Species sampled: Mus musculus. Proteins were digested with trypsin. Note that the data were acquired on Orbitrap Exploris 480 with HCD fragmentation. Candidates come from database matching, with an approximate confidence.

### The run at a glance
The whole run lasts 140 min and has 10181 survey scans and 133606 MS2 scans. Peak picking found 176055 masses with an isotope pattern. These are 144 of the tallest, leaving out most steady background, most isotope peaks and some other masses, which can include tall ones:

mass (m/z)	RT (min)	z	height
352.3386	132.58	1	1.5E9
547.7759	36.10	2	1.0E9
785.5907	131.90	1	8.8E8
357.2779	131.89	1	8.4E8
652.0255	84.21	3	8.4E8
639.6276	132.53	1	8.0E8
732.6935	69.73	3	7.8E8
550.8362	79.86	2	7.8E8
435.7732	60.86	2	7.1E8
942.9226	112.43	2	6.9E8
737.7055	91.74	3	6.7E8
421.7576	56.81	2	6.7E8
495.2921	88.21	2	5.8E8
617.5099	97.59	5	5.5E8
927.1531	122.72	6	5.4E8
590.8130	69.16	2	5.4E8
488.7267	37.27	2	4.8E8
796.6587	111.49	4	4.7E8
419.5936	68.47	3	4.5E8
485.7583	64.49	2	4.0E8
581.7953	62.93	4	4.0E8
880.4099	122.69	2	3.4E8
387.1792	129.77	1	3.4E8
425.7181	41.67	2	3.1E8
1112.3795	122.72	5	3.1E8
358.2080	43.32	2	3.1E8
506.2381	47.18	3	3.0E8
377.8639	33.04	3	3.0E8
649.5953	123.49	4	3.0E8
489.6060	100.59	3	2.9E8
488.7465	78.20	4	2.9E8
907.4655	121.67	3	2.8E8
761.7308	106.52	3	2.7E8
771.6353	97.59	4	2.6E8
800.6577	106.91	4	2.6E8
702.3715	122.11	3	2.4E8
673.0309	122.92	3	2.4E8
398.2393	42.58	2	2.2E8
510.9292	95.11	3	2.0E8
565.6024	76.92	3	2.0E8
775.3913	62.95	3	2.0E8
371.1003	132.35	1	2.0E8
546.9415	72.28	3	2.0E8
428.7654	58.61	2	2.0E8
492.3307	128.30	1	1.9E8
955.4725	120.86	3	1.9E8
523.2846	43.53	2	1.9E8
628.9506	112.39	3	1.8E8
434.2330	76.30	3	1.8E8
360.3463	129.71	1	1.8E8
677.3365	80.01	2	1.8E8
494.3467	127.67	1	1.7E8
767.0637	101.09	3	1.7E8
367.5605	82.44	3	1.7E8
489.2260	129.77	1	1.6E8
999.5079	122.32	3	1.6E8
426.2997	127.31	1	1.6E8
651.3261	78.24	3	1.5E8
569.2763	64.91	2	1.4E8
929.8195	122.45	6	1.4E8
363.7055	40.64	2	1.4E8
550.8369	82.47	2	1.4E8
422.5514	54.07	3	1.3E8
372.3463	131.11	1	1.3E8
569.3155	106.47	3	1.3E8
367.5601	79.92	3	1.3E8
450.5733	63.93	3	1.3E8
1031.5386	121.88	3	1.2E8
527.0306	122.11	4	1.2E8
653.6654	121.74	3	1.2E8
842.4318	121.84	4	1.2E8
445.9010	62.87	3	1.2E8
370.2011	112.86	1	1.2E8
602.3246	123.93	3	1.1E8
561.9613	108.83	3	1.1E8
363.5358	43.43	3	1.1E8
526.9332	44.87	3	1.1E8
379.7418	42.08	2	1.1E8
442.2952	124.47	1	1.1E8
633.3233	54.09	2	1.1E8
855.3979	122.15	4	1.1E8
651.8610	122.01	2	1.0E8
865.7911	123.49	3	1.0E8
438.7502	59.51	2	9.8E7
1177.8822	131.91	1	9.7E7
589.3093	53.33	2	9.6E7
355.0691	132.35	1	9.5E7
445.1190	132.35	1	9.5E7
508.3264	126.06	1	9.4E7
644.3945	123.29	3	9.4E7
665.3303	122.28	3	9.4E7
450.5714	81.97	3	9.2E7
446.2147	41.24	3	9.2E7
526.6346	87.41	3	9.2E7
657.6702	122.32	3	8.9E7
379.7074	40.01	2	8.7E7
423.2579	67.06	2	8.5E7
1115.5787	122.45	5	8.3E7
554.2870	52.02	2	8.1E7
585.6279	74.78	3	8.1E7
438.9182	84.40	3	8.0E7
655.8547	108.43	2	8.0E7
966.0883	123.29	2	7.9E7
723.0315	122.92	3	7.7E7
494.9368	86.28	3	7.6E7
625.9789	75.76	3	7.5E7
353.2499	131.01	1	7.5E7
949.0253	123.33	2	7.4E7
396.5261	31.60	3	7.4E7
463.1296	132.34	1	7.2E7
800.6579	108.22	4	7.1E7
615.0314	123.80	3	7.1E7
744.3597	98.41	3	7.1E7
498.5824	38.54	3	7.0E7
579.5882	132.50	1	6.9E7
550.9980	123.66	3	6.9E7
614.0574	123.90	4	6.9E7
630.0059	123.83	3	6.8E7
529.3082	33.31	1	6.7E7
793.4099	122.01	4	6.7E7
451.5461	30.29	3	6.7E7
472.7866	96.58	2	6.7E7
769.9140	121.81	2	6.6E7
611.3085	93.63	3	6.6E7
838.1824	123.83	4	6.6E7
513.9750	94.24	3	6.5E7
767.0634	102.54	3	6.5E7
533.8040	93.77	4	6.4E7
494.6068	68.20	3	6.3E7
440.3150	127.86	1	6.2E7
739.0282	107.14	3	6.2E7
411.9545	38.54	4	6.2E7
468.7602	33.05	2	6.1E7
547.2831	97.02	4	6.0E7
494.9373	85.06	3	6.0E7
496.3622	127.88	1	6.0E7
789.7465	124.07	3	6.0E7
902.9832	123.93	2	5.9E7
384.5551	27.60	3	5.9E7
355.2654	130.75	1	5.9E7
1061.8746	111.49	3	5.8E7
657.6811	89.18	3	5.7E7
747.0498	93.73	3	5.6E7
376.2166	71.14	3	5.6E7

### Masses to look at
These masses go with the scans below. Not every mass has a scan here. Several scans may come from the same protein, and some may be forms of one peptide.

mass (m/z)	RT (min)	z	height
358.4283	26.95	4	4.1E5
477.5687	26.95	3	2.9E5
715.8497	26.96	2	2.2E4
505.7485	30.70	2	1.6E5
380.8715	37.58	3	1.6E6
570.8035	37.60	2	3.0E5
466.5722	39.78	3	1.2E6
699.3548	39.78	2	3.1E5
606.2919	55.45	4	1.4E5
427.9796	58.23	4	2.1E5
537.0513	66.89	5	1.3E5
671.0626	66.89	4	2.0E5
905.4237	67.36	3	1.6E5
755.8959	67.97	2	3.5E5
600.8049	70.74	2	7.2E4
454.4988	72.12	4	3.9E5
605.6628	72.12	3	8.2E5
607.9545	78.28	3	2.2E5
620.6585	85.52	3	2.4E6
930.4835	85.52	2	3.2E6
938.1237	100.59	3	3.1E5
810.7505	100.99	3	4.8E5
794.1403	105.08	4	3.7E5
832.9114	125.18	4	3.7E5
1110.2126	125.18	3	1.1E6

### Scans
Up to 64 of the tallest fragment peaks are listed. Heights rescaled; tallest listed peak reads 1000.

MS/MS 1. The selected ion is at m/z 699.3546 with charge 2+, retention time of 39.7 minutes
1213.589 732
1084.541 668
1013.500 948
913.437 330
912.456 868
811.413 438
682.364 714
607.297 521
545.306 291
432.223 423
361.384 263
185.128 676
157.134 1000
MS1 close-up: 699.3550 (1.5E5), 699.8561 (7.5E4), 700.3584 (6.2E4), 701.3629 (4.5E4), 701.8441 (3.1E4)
Marked peaks:
mz,ion
432.223,y3
545.306,y4
682.364,y5
811.413,y6
912.456,y7
1013.500,y8
1084.541,y9
1213.589,y10
607.297,y10^2
185.128,b2
157.134,a2
Candidates: {"ALEATTEHIRQE": "99%"}
From: Talin-1 (Tln1, P26039)

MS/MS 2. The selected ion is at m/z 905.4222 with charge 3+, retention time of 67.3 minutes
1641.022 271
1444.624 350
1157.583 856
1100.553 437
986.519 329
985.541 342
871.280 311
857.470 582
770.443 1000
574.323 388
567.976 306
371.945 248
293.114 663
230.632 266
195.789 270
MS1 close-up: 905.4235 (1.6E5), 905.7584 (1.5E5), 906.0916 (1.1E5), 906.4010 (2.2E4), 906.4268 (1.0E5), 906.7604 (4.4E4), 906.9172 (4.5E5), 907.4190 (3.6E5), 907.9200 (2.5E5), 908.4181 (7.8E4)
Marked peaks:
mz,ion
574.323,y5
770.443,y7
857.470,y8
985.541,y10
1100.553,y11
1157.583,y12
293.114,b2
1444.624,b14
Candidates: {"YEVAAQHEADDGSALGDGASPVAEQVK": "90%"}
From: Y+L amino acid transporter 1 (Slc7a7, Q9Z1K8)

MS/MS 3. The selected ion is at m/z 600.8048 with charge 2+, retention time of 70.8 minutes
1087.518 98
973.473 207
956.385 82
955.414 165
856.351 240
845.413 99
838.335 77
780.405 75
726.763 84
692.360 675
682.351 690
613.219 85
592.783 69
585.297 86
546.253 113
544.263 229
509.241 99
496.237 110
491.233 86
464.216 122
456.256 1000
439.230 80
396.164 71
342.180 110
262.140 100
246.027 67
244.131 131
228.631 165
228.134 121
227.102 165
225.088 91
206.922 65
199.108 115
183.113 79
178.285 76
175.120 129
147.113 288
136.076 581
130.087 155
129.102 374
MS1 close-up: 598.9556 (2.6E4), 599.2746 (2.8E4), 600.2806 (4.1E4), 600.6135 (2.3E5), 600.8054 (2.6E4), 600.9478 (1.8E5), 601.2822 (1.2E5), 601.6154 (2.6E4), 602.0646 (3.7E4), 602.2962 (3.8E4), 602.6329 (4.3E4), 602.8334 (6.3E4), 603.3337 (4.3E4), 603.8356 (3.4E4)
Marked peaks:
mz,ion
147.113,y1
262.140,y2
496.237,y4
692.360,y6
973.473,y9
1087.518,y10
544.263,y10^2
228.134,b2
509.241,b5
129.102,y1-18
130.087,y1-17
244.131,y2-18
491.233,b5-18
396.164,int(NGSH)
546.253,int(PVSFD)
Candidates: {"LNGSHPVSFDK": "99%"}
From: Talin-1 (Tln1, P26039)

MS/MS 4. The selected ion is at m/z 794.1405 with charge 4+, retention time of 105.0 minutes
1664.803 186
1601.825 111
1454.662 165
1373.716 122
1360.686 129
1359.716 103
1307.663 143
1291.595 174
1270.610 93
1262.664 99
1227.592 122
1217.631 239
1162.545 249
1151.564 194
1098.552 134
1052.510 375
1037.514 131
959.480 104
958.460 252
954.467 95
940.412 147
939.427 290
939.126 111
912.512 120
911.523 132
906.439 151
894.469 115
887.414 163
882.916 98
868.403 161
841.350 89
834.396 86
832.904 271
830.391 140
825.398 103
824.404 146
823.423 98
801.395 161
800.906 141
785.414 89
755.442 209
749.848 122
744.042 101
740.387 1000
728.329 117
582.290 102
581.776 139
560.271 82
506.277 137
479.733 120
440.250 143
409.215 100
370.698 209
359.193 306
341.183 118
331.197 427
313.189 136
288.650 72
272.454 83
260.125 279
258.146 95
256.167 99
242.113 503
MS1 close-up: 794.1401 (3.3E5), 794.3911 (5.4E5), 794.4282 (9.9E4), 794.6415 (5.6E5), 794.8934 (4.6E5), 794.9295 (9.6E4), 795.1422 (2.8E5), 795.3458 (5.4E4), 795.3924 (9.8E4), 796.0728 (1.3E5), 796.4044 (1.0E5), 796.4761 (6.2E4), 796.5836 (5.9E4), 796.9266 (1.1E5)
Marked peaks:
mz,ion
506.277,y4
740.387,y6
370.698,y6^2
887.414,y7
958.460,y8
479.733,y8^2
1162.545,y10
581.776,y10^2
1291.595,y11
1454.662,y12
1664.803,y14
832.904,y14^2
868.403,y24^3
939.126,y26^3
260.125,b3
359.193,b4
823.423,y7-64
894.469,y8-64
1098.552,y10-64
1227.592,y11-64
800.906,y14-64^2
242.113,b3-18
341.183,b4-18
440.250,b5-18
331.197,a4
256.167,int(GVV)
258.146,int(TGV)
560.271,int(PIYEG)
Candidates: {"TTGVVLDSGDGVTHAVPIYEGFAM[+15.9949]PHSIMR": "90%"}
From: Alpha-centractin (Actr1a, P61164) (or a close relative)

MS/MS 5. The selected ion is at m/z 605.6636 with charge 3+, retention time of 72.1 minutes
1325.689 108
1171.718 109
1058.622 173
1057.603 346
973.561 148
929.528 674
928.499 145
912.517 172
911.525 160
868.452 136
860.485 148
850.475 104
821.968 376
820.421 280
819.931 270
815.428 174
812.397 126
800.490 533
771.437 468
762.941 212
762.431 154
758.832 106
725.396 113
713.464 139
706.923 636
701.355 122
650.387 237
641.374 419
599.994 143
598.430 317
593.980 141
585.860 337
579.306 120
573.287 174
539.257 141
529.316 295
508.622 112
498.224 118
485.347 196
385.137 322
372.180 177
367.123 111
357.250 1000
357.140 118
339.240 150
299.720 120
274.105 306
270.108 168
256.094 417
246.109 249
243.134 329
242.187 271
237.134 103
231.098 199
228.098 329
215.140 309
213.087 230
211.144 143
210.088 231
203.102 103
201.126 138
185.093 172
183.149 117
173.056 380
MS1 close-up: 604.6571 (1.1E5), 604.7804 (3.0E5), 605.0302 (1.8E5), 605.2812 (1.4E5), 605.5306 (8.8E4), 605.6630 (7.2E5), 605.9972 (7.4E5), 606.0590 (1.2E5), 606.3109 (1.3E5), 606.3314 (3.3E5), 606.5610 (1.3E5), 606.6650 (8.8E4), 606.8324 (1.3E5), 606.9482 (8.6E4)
Marked peaks:
mz,ion
357.250,y3
485.347,y4
598.430,y5
299.720,y5^2
713.464,y6
800.490,y7
929.528,y8
529.316,y9^2
585.860,y10^2
650.387,y11^2
706.923,y12^2
771.437,y13^2
821.968,y14^2
850.475,y15^2
173.056,b2
274.105,b3
242.187,y2-18
339.240,y3-18
911.525,y8-18
912.517,y8-17
641.374,y11-18^2
762.431,y13-18^2
762.941,y13-17^2
256.094,b3-18
385.137,b4-18
498.224,b5-18
868.452,b8-18
246.109,a3
599.994,p-17^3
183.149,int(PL-28)
203.102,int(TE-28)
211.144,int(PL)
213.087,int(TE-18)
215.140,int(EL-28)
231.098,int(TE)
243.134,int(EL)
372.180,int(ELE)
Candidates: {"DGTELELKESDIKPLK": "99%"}
From: Delta(14)-sterol reductase LBR (Lbr, Q3U9G9)

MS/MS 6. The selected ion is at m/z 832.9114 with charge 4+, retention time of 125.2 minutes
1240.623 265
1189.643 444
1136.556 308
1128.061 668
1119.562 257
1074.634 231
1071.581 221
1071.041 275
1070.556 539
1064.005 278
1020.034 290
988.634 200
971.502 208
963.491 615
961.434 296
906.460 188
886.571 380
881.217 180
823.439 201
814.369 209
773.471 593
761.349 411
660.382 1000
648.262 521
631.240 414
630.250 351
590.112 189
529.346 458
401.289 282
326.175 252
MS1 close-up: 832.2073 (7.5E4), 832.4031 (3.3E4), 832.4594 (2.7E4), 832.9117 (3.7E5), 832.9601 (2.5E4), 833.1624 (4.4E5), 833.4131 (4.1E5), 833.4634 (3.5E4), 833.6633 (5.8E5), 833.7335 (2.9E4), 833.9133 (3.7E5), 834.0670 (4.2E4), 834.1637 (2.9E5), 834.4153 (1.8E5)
Marked peaks:
mz,ion
401.289,y3
529.346,y4
660.382,y5
773.471,y6
886.571,y7
1074.634,y9
1189.643,y10
906.460,y15^2
963.491,y16^2
1020.034,y17^2
1070.556,y18^2
1128.061,y19^2
648.262,b6
761.349,b7
961.434,b9
1119.562,y19-17^2
1240.623,y21-17^2
630.250,b6-18
631.240,b6-17
814.369,b8-18
Candidates: {"QAFDDAIAELDTLNEDSYKDSTLIMQLLR": "99%"}
From: 14-3-3 protein eta (Ywhah, P68510)

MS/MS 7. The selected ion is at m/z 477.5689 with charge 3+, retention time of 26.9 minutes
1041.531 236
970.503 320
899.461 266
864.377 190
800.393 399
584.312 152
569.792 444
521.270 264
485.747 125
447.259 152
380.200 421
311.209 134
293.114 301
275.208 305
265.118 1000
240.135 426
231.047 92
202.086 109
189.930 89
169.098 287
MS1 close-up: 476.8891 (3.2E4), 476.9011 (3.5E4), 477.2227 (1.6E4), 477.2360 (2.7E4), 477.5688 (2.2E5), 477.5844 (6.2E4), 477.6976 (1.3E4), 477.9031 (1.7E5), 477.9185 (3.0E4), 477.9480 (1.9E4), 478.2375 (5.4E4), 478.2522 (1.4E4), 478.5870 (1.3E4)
Marked peaks:
mz,ion
275.208,y2
447.259,y4
584.312,y5
800.393,y7
899.461,y8
970.503,y9
485.747,y9^2
1041.531,y10
521.270,y10^2
569.792,y11^2
380.200,y11^3
293.114,b2
265.118,a2
169.098,int(PA)
240.135,int(PAA)
Candidates: {"YEPAAVSEHGDKK": "99%"}
From: Sodium/potassium-transporting ATPase subunit alpha-1 (Atp1a1, Q8VDN2)

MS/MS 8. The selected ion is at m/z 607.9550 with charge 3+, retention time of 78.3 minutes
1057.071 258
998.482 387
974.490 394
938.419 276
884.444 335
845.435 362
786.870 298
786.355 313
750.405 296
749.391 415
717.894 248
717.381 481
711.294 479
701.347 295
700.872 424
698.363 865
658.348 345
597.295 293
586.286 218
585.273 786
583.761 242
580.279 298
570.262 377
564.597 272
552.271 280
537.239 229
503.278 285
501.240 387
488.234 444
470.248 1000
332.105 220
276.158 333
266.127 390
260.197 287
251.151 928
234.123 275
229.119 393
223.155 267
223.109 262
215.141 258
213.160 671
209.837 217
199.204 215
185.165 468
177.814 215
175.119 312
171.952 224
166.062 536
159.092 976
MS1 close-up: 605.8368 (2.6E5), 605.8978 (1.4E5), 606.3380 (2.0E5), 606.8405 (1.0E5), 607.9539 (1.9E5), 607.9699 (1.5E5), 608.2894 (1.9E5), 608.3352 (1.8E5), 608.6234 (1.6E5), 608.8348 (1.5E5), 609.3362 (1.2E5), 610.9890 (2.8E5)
Marked peaks:
mz,ion
470.248,y4
585.273,y5
698.363,y6
884.444,y7
998.482,y8
786.355,y13^2
570.262,y14^3
251.151,b2
711.294,b6
938.419,b8
223.155,a2
159.092,Imm-W
Candidates: {"LHTDDELNWLDHGRT": "99%"}
From: Talin-1 (Tln1, P26039)

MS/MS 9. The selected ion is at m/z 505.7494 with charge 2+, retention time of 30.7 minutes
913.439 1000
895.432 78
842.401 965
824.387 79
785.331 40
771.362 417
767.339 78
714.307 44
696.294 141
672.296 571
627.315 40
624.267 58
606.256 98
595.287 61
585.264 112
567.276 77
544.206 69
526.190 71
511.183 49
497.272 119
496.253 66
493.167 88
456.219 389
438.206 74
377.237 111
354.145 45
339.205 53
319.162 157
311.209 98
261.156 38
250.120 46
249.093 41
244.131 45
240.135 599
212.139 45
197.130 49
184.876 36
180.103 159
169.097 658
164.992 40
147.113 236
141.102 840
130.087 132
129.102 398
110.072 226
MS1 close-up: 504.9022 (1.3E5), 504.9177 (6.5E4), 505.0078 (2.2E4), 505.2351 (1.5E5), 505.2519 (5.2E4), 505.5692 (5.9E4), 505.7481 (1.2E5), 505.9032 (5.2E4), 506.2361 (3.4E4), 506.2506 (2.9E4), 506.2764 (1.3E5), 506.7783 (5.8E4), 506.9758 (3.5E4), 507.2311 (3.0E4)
Marked peaks:
mz,ion
147.113,y1
319.162,y3
456.219,y4
585.264,y5
672.296,y6
771.362,y7
842.401,y8
913.439,y9
169.097,b2
240.135,b3
339.205,b4
129.102,y1-18
130.087,y1-17
244.131,y2-18
438.206,y4-18
824.387,y8-18
895.432,y9-18
141.102,a2
212.139,a3
311.209,a4
110.072,Imm-H
Candidates: {"PAAVSEHGDK": "99%"}
From: Sodium/potassium-transporting ATPase subunit alpha-1 (Atp1a1, Q8VDN2)

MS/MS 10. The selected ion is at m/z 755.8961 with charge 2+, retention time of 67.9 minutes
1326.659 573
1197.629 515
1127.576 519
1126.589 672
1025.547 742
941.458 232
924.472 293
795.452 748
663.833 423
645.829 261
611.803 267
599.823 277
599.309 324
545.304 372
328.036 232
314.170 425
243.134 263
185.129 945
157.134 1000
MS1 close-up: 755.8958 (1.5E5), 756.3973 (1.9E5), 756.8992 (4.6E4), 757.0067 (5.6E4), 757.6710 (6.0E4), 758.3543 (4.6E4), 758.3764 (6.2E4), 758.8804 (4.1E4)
Relative to scan 1, the neutral mass is about 113.08 Da heavier. Recurring here: that scan's b2. Moved by the same mass: that scan's y3 to 545.304 (y4 here), y5 to 795.452 (y6 here), y7 to 1025.547 (y8 here), y8 to 1126.589 (y9 here), y9 to 1197.629 (y10 here).
Marked peaks:
mz,ion
545.304,y4
795.452,y6
924.472,y7
1025.547,y8
1126.589,y9
1197.629,y10
599.309,y10^2
1326.659,y11
663.833,y11^2
185.129,b2
314.170,b3
243.134,y2-18
157.134,a2
Candidates: {"ALEATTEHIRQEL": "99%"}
From: Talin-1 (Tln1, P26039)

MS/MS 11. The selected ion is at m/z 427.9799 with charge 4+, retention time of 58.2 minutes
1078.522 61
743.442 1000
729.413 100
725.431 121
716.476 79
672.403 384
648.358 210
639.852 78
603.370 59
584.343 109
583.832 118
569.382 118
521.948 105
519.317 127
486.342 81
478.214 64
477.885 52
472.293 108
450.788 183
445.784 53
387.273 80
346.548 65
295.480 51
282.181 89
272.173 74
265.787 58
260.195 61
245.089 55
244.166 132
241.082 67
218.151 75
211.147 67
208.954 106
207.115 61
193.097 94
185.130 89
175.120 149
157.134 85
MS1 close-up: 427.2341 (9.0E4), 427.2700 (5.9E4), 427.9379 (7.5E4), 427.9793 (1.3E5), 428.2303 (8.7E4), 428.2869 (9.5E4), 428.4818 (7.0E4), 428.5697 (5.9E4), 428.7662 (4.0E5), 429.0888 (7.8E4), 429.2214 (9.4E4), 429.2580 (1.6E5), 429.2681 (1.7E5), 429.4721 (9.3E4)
Marked peaks:
mz,ion
175.120,y1
450.788,y7^2
519.317,y8^2
346.548,y8^3
583.832,y9^2
648.358,y10^2
639.852,y10-17^2
241.082,b2-17
Candidates: {"EQGVEEHETLLLRR": "90%"}
From: Talin-1 (Tln1, P26039)

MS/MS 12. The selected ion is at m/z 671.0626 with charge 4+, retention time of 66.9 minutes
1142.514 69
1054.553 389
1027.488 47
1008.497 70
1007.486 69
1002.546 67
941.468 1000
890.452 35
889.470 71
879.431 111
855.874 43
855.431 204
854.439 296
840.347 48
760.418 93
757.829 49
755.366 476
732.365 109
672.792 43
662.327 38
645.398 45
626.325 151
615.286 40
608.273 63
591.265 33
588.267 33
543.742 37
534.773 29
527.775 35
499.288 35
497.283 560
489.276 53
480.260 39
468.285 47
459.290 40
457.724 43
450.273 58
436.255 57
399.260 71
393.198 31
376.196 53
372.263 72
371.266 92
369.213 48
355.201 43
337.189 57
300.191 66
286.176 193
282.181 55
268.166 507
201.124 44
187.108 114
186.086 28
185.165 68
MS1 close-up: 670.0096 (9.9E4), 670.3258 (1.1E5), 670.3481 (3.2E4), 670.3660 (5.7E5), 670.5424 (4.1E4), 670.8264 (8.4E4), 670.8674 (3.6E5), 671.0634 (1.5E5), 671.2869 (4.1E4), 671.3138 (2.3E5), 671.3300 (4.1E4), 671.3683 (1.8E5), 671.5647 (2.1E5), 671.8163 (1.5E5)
Marked peaks:
mz,ion
372.263,y3
459.290,y4
645.398,y6
760.418,y7
889.470,y8
1002.546,y9
855.874,y15^2
615.286,b5
393.198,b7^2
457.724,b8^2
543.742,b10^2
608.273,b11^2
672.792,b12^2
840.347,b15^2
757.829,b14-18^2
Candidates: {"SKDHFGLEGDEESTM[+15.9949]LEDSVSPKK": "90%"}
From: Talin-1 (Tln1, P26039)
Probably co-isolated: VSVISVEEPPQR, charge 2, m/z 670.37; its peaks: b2 187.108, b3 286.176, b4 399.260, y4 497.283, y5 626.325, y6 755.366, y7 854.439, y8 941.468, y9 1054.553

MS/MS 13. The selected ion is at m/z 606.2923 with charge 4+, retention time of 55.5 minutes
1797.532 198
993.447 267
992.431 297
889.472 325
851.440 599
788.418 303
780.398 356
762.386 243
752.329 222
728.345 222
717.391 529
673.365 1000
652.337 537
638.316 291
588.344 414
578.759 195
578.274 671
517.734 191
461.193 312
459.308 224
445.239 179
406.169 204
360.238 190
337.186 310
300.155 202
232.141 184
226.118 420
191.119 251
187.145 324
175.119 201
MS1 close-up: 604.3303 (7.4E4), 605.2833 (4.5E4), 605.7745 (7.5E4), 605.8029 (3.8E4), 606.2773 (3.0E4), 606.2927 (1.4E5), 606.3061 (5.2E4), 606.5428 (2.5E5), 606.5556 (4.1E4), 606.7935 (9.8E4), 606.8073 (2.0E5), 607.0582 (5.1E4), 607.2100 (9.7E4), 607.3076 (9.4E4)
Marked peaks:
mz,ion
175.119,y1
232.141,y2
360.238,y3
459.308,y4
588.344,y5
717.391,y6
788.418,y7
889.472,y8
445.239,y8^2
638.316,y12^2
517.734,b9^2
300.155,int(IAD)
Candidates: {"LPQEEGDHQIADAETAEEVKGR": "90%"}
From: Condensin complex subunit 1 (Ncapd2, Q8K2Z4)

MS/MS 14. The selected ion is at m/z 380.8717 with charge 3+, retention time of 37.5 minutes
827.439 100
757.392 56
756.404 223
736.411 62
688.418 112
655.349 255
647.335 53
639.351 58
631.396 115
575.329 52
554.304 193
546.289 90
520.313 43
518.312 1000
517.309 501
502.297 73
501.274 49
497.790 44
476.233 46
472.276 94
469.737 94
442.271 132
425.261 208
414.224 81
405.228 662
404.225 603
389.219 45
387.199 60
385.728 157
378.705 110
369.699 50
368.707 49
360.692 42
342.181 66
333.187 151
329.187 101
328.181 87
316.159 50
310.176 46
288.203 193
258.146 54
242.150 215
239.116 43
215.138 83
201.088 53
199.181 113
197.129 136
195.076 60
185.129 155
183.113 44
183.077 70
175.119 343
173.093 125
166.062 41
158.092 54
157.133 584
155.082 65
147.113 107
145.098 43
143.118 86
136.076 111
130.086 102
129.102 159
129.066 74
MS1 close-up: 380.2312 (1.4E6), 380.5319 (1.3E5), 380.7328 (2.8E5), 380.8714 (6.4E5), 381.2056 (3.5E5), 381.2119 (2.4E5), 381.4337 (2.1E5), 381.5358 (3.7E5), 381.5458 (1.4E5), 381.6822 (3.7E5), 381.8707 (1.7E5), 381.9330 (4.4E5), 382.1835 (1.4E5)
Relative to scan 1, the neutral mass is about 257.10 Da lighter. Recurring here: scan 1's b2. Moved by the same mass: that scan's y3 to 175.119 (y1 here), y4 to 288.203 (y2 here), y5 to 425.261 (y3 here), y6 to 554.304 (y4 here), y7 to 655.349 (y5 here).
Marked peaks:
mz,ion
175.119,y1
288.203,y2
425.261,y3
554.304,y4
655.349,y5
328.181,y5^2
756.404,y6
378.705,y6^2
827.439,y7
414.224,y7^2
185.129,b2
158.092,y1-17
369.699,y6-18^2
469.737,y8-18^2
157.133,a2
Candidates: {"ALEATTEHIR": "99%"}
From: Talin-1 (Tln1, P26039)

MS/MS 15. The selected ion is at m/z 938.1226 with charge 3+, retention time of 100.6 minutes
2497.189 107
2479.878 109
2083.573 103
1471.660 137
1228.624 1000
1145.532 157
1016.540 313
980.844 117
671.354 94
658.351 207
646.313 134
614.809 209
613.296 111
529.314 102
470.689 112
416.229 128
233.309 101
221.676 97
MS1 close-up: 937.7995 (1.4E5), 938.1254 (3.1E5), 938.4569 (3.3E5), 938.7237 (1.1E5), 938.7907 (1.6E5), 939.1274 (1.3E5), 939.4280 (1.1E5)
Marked peaks:
mz,ion
416.229,y4
529.314,y5
658.351,y6
1016.540,y10
1228.624,y12
614.809,y12^2
671.354,y13^2
1145.532,b10
1471.660,b12
Candidates: {"DETLETEKAQYYLPDGSTIEIGPSR": "90%"}
From: Alpha-centractin (Actr1a, P61164)

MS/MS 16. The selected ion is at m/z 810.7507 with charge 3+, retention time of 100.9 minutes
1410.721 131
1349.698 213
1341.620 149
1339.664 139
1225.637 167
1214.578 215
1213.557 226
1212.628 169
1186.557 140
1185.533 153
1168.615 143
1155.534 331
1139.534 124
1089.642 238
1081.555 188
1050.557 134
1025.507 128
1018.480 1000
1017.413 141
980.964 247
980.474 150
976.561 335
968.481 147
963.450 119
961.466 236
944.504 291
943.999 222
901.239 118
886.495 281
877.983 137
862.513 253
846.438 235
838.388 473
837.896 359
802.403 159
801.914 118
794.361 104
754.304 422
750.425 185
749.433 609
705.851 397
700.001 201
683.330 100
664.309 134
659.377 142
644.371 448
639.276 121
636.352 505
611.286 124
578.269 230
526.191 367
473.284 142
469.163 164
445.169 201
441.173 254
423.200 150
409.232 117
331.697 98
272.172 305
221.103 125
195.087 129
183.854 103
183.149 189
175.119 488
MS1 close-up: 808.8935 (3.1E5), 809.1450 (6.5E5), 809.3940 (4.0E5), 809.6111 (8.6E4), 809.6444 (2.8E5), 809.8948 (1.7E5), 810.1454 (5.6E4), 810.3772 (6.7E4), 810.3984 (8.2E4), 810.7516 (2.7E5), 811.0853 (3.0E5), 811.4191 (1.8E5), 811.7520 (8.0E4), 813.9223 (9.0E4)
Marked peaks:
mz,ion
175.119,y1
473.284,y4
636.352,y5
749.433,y6
862.513,y7
976.561,y8
1089.642,y9
886.495,y15^2
943.999,y16^2
1050.557,y18^2
445.169,b4
1017.413,b9
1213.557,b11
1341.620,b12
877.983,y15-17^2
944.504,y16^2 M+1
Candidates: {"SDQNVDSRDPVQLNLLYVQAR": "99%"}
From: Talin-1 (Tln1, P26039) (or a close relative)

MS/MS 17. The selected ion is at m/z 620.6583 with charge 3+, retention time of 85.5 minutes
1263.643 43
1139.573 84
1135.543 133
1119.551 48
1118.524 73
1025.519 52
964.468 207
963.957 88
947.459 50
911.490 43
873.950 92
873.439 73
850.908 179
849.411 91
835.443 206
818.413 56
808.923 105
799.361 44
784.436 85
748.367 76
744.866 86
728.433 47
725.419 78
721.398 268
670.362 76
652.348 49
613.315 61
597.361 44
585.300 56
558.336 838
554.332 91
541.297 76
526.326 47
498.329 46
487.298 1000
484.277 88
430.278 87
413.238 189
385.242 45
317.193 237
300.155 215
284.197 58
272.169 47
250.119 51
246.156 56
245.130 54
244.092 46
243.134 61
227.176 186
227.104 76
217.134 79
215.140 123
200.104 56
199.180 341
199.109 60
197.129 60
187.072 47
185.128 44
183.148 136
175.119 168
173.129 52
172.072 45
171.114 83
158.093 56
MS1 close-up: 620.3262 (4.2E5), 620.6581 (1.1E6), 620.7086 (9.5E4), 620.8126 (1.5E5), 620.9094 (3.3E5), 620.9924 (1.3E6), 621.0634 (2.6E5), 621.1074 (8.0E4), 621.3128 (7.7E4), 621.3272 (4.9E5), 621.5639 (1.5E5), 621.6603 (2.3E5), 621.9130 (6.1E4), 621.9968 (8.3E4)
Marked peaks:
mz,ion
175.119,y1
246.156,y2
317.193,y3
430.278,y4
487.298,y5
558.336,y6
721.398,y7
835.443,y8
1135.543,y11
873.950,y17^2
227.176,b2
284.197,b3
413.238,b4
526.326,b5
597.361,b6
725.419,b7
1025.519,b10
1139.573,b11
158.093,y1-17
818.413,y8-17
947.459,y9-17
1118.524,y11-17
199.180,a2
385.242,a4
498.329,a5
171.114,int(LG)
172.072,int(GN)
185.128,int(IA)
187.072,int(GE)
200.104,int(AQ)
215.140,int(EI-28)
243.134,int(EI)
244.092,int(NE)
300.155,int(LGE)
Candidates: {"LLGEIAQGNENYAGIAAR": "99%"}
From: Talin-1 (Tln1, P26039)

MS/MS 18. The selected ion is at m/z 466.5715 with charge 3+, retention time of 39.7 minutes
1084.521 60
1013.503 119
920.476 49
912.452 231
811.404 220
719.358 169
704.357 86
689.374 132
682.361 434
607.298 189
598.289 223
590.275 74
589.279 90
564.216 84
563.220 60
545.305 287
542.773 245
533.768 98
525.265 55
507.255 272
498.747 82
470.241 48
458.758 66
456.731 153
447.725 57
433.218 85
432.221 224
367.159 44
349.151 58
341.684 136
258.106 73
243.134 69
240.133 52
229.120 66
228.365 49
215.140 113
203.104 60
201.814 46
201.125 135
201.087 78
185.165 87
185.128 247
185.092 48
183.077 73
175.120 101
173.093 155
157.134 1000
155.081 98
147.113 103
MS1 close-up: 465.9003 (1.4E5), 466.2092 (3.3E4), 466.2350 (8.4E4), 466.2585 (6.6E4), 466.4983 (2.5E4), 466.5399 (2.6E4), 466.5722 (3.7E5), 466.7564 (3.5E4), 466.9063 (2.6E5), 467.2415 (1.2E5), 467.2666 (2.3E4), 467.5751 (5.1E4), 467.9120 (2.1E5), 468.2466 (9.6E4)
Same neutral mass as scan 1, in a different charge state and at about the same time. Shared peaks include scan 1's b2, y3, y4, y5, y6, y7, y8 and y10^2.
Marked peaks:
mz,ion
432.221,y3
545.305,y4
682.361,y5
341.684,y5^2
811.404,y6
912.452,y7
456.731,y7^2
1013.503,y8
507.255,y8^2
542.773,y9^2
607.298,y10^2
185.128,b2
258.106,y2-18
447.725,y7-18^2
498.747,y8-17^2
533.768,y9-18^2
598.289,y10-18^2
157.134,a2
155.081,int(AT-18)
173.093,int(AT)
183.077,int(EA-18)
185.092,int(TT-18)
201.087,int(EA)
203.104,int(TT)
215.140,int(LE-28)
243.134,int(LE)
Candidates: {"ALEATTEHIRQE": "99%"}
From: Talin-1 (Tln1, P26039)

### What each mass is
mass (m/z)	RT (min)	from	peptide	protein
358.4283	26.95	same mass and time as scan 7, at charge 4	YEPAAVSEHGDKK	Atp1a1
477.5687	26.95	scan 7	YEPAAVSEHGDKK	Atp1a1
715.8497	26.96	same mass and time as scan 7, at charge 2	YEPAAVSEHGDKK	Atp1a1
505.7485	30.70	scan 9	PAAVSEHGDK	Atp1a1
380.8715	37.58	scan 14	ALEATTEHIR	Tln1
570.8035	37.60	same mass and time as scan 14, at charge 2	ALEATTEHIR	Tln1
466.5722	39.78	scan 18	ALEATTEHIRQE	Tln1
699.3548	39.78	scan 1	ALEATTEHIRQE	Tln1
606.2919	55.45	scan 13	LPQEEGDHQIADAETAEEVKGR	Ncapd2
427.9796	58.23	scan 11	EQGVEEHETLLLRR	Tln1
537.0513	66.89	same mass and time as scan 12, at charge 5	SKDHFGLEGDEESTM[+15.9949]LEDSVSPKK	Tln1
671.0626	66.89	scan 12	SKDHFGLEGDEESTM[+15.9949]LEDSVSPKK	Tln1
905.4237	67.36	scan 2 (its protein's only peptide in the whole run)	YEVAAQHEADDGSALGDGASPVAEQVK	Slc7a7 (rests on one peptide)
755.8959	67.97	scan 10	ALEATTEHIRQEL	Tln1
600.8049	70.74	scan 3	LNGSHPVSFDK	Tln1
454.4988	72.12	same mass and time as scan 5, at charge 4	DGTELELKESDIKPLK	Lbr
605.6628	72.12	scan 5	DGTELELKESDIKPLK	Lbr
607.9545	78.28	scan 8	LHTDDELNWLDHGRT	Tln1
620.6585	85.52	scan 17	LLGEIAQGNENYAGIAAR	Tln1
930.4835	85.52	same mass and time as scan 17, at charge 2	LLGEIAQGNENYAGIAAR	Tln1
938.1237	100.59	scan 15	DETLETEKAQYYLPDGSTIEIGPSR	Actr1a
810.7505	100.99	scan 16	SDQNVDSRDPVQLNLLYVQAR	Tln1 (or a close relative)
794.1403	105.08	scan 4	TTGVVLDSGDGVTHAVPIYEGFAM[+15.9949]PHSIMR	Actr1a (or a close relative)
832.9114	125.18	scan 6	QAFDDAIAELDTLNEDSYKDSTLIMQLLR	Ywhah
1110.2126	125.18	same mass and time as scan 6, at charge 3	QAFDDAIAELDTLNEDSYKDSTLIMQLLR	Ywhah

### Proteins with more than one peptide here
- Scans 1, 3, 8, 10, 11, 12, 14, 16, 17 and 18: 9 peptides of Talin-1 (Tln1, P26039). These scans cover residues 165-179, 182-195, 200-220, 224-234, 405-428, 1105-1122 and 2145-2157 of its 2541 residues. 1 of the peptides could also come from a close relative.
- Scans 4 and 15: 2 peptides of Alpha-centractin (Actr1a, P61164). These scans cover residues 153-182 and 231-255 of its 376 residues. 1 of the peptides could also come from a close relative.
- Scans 7 and 9: 2 peptides of Sodium/potassium-transporting ATPase subunit alpha-1 (Atp1a1, Q8VDN2). These scans cover residues 10-22 of its 1023 residues.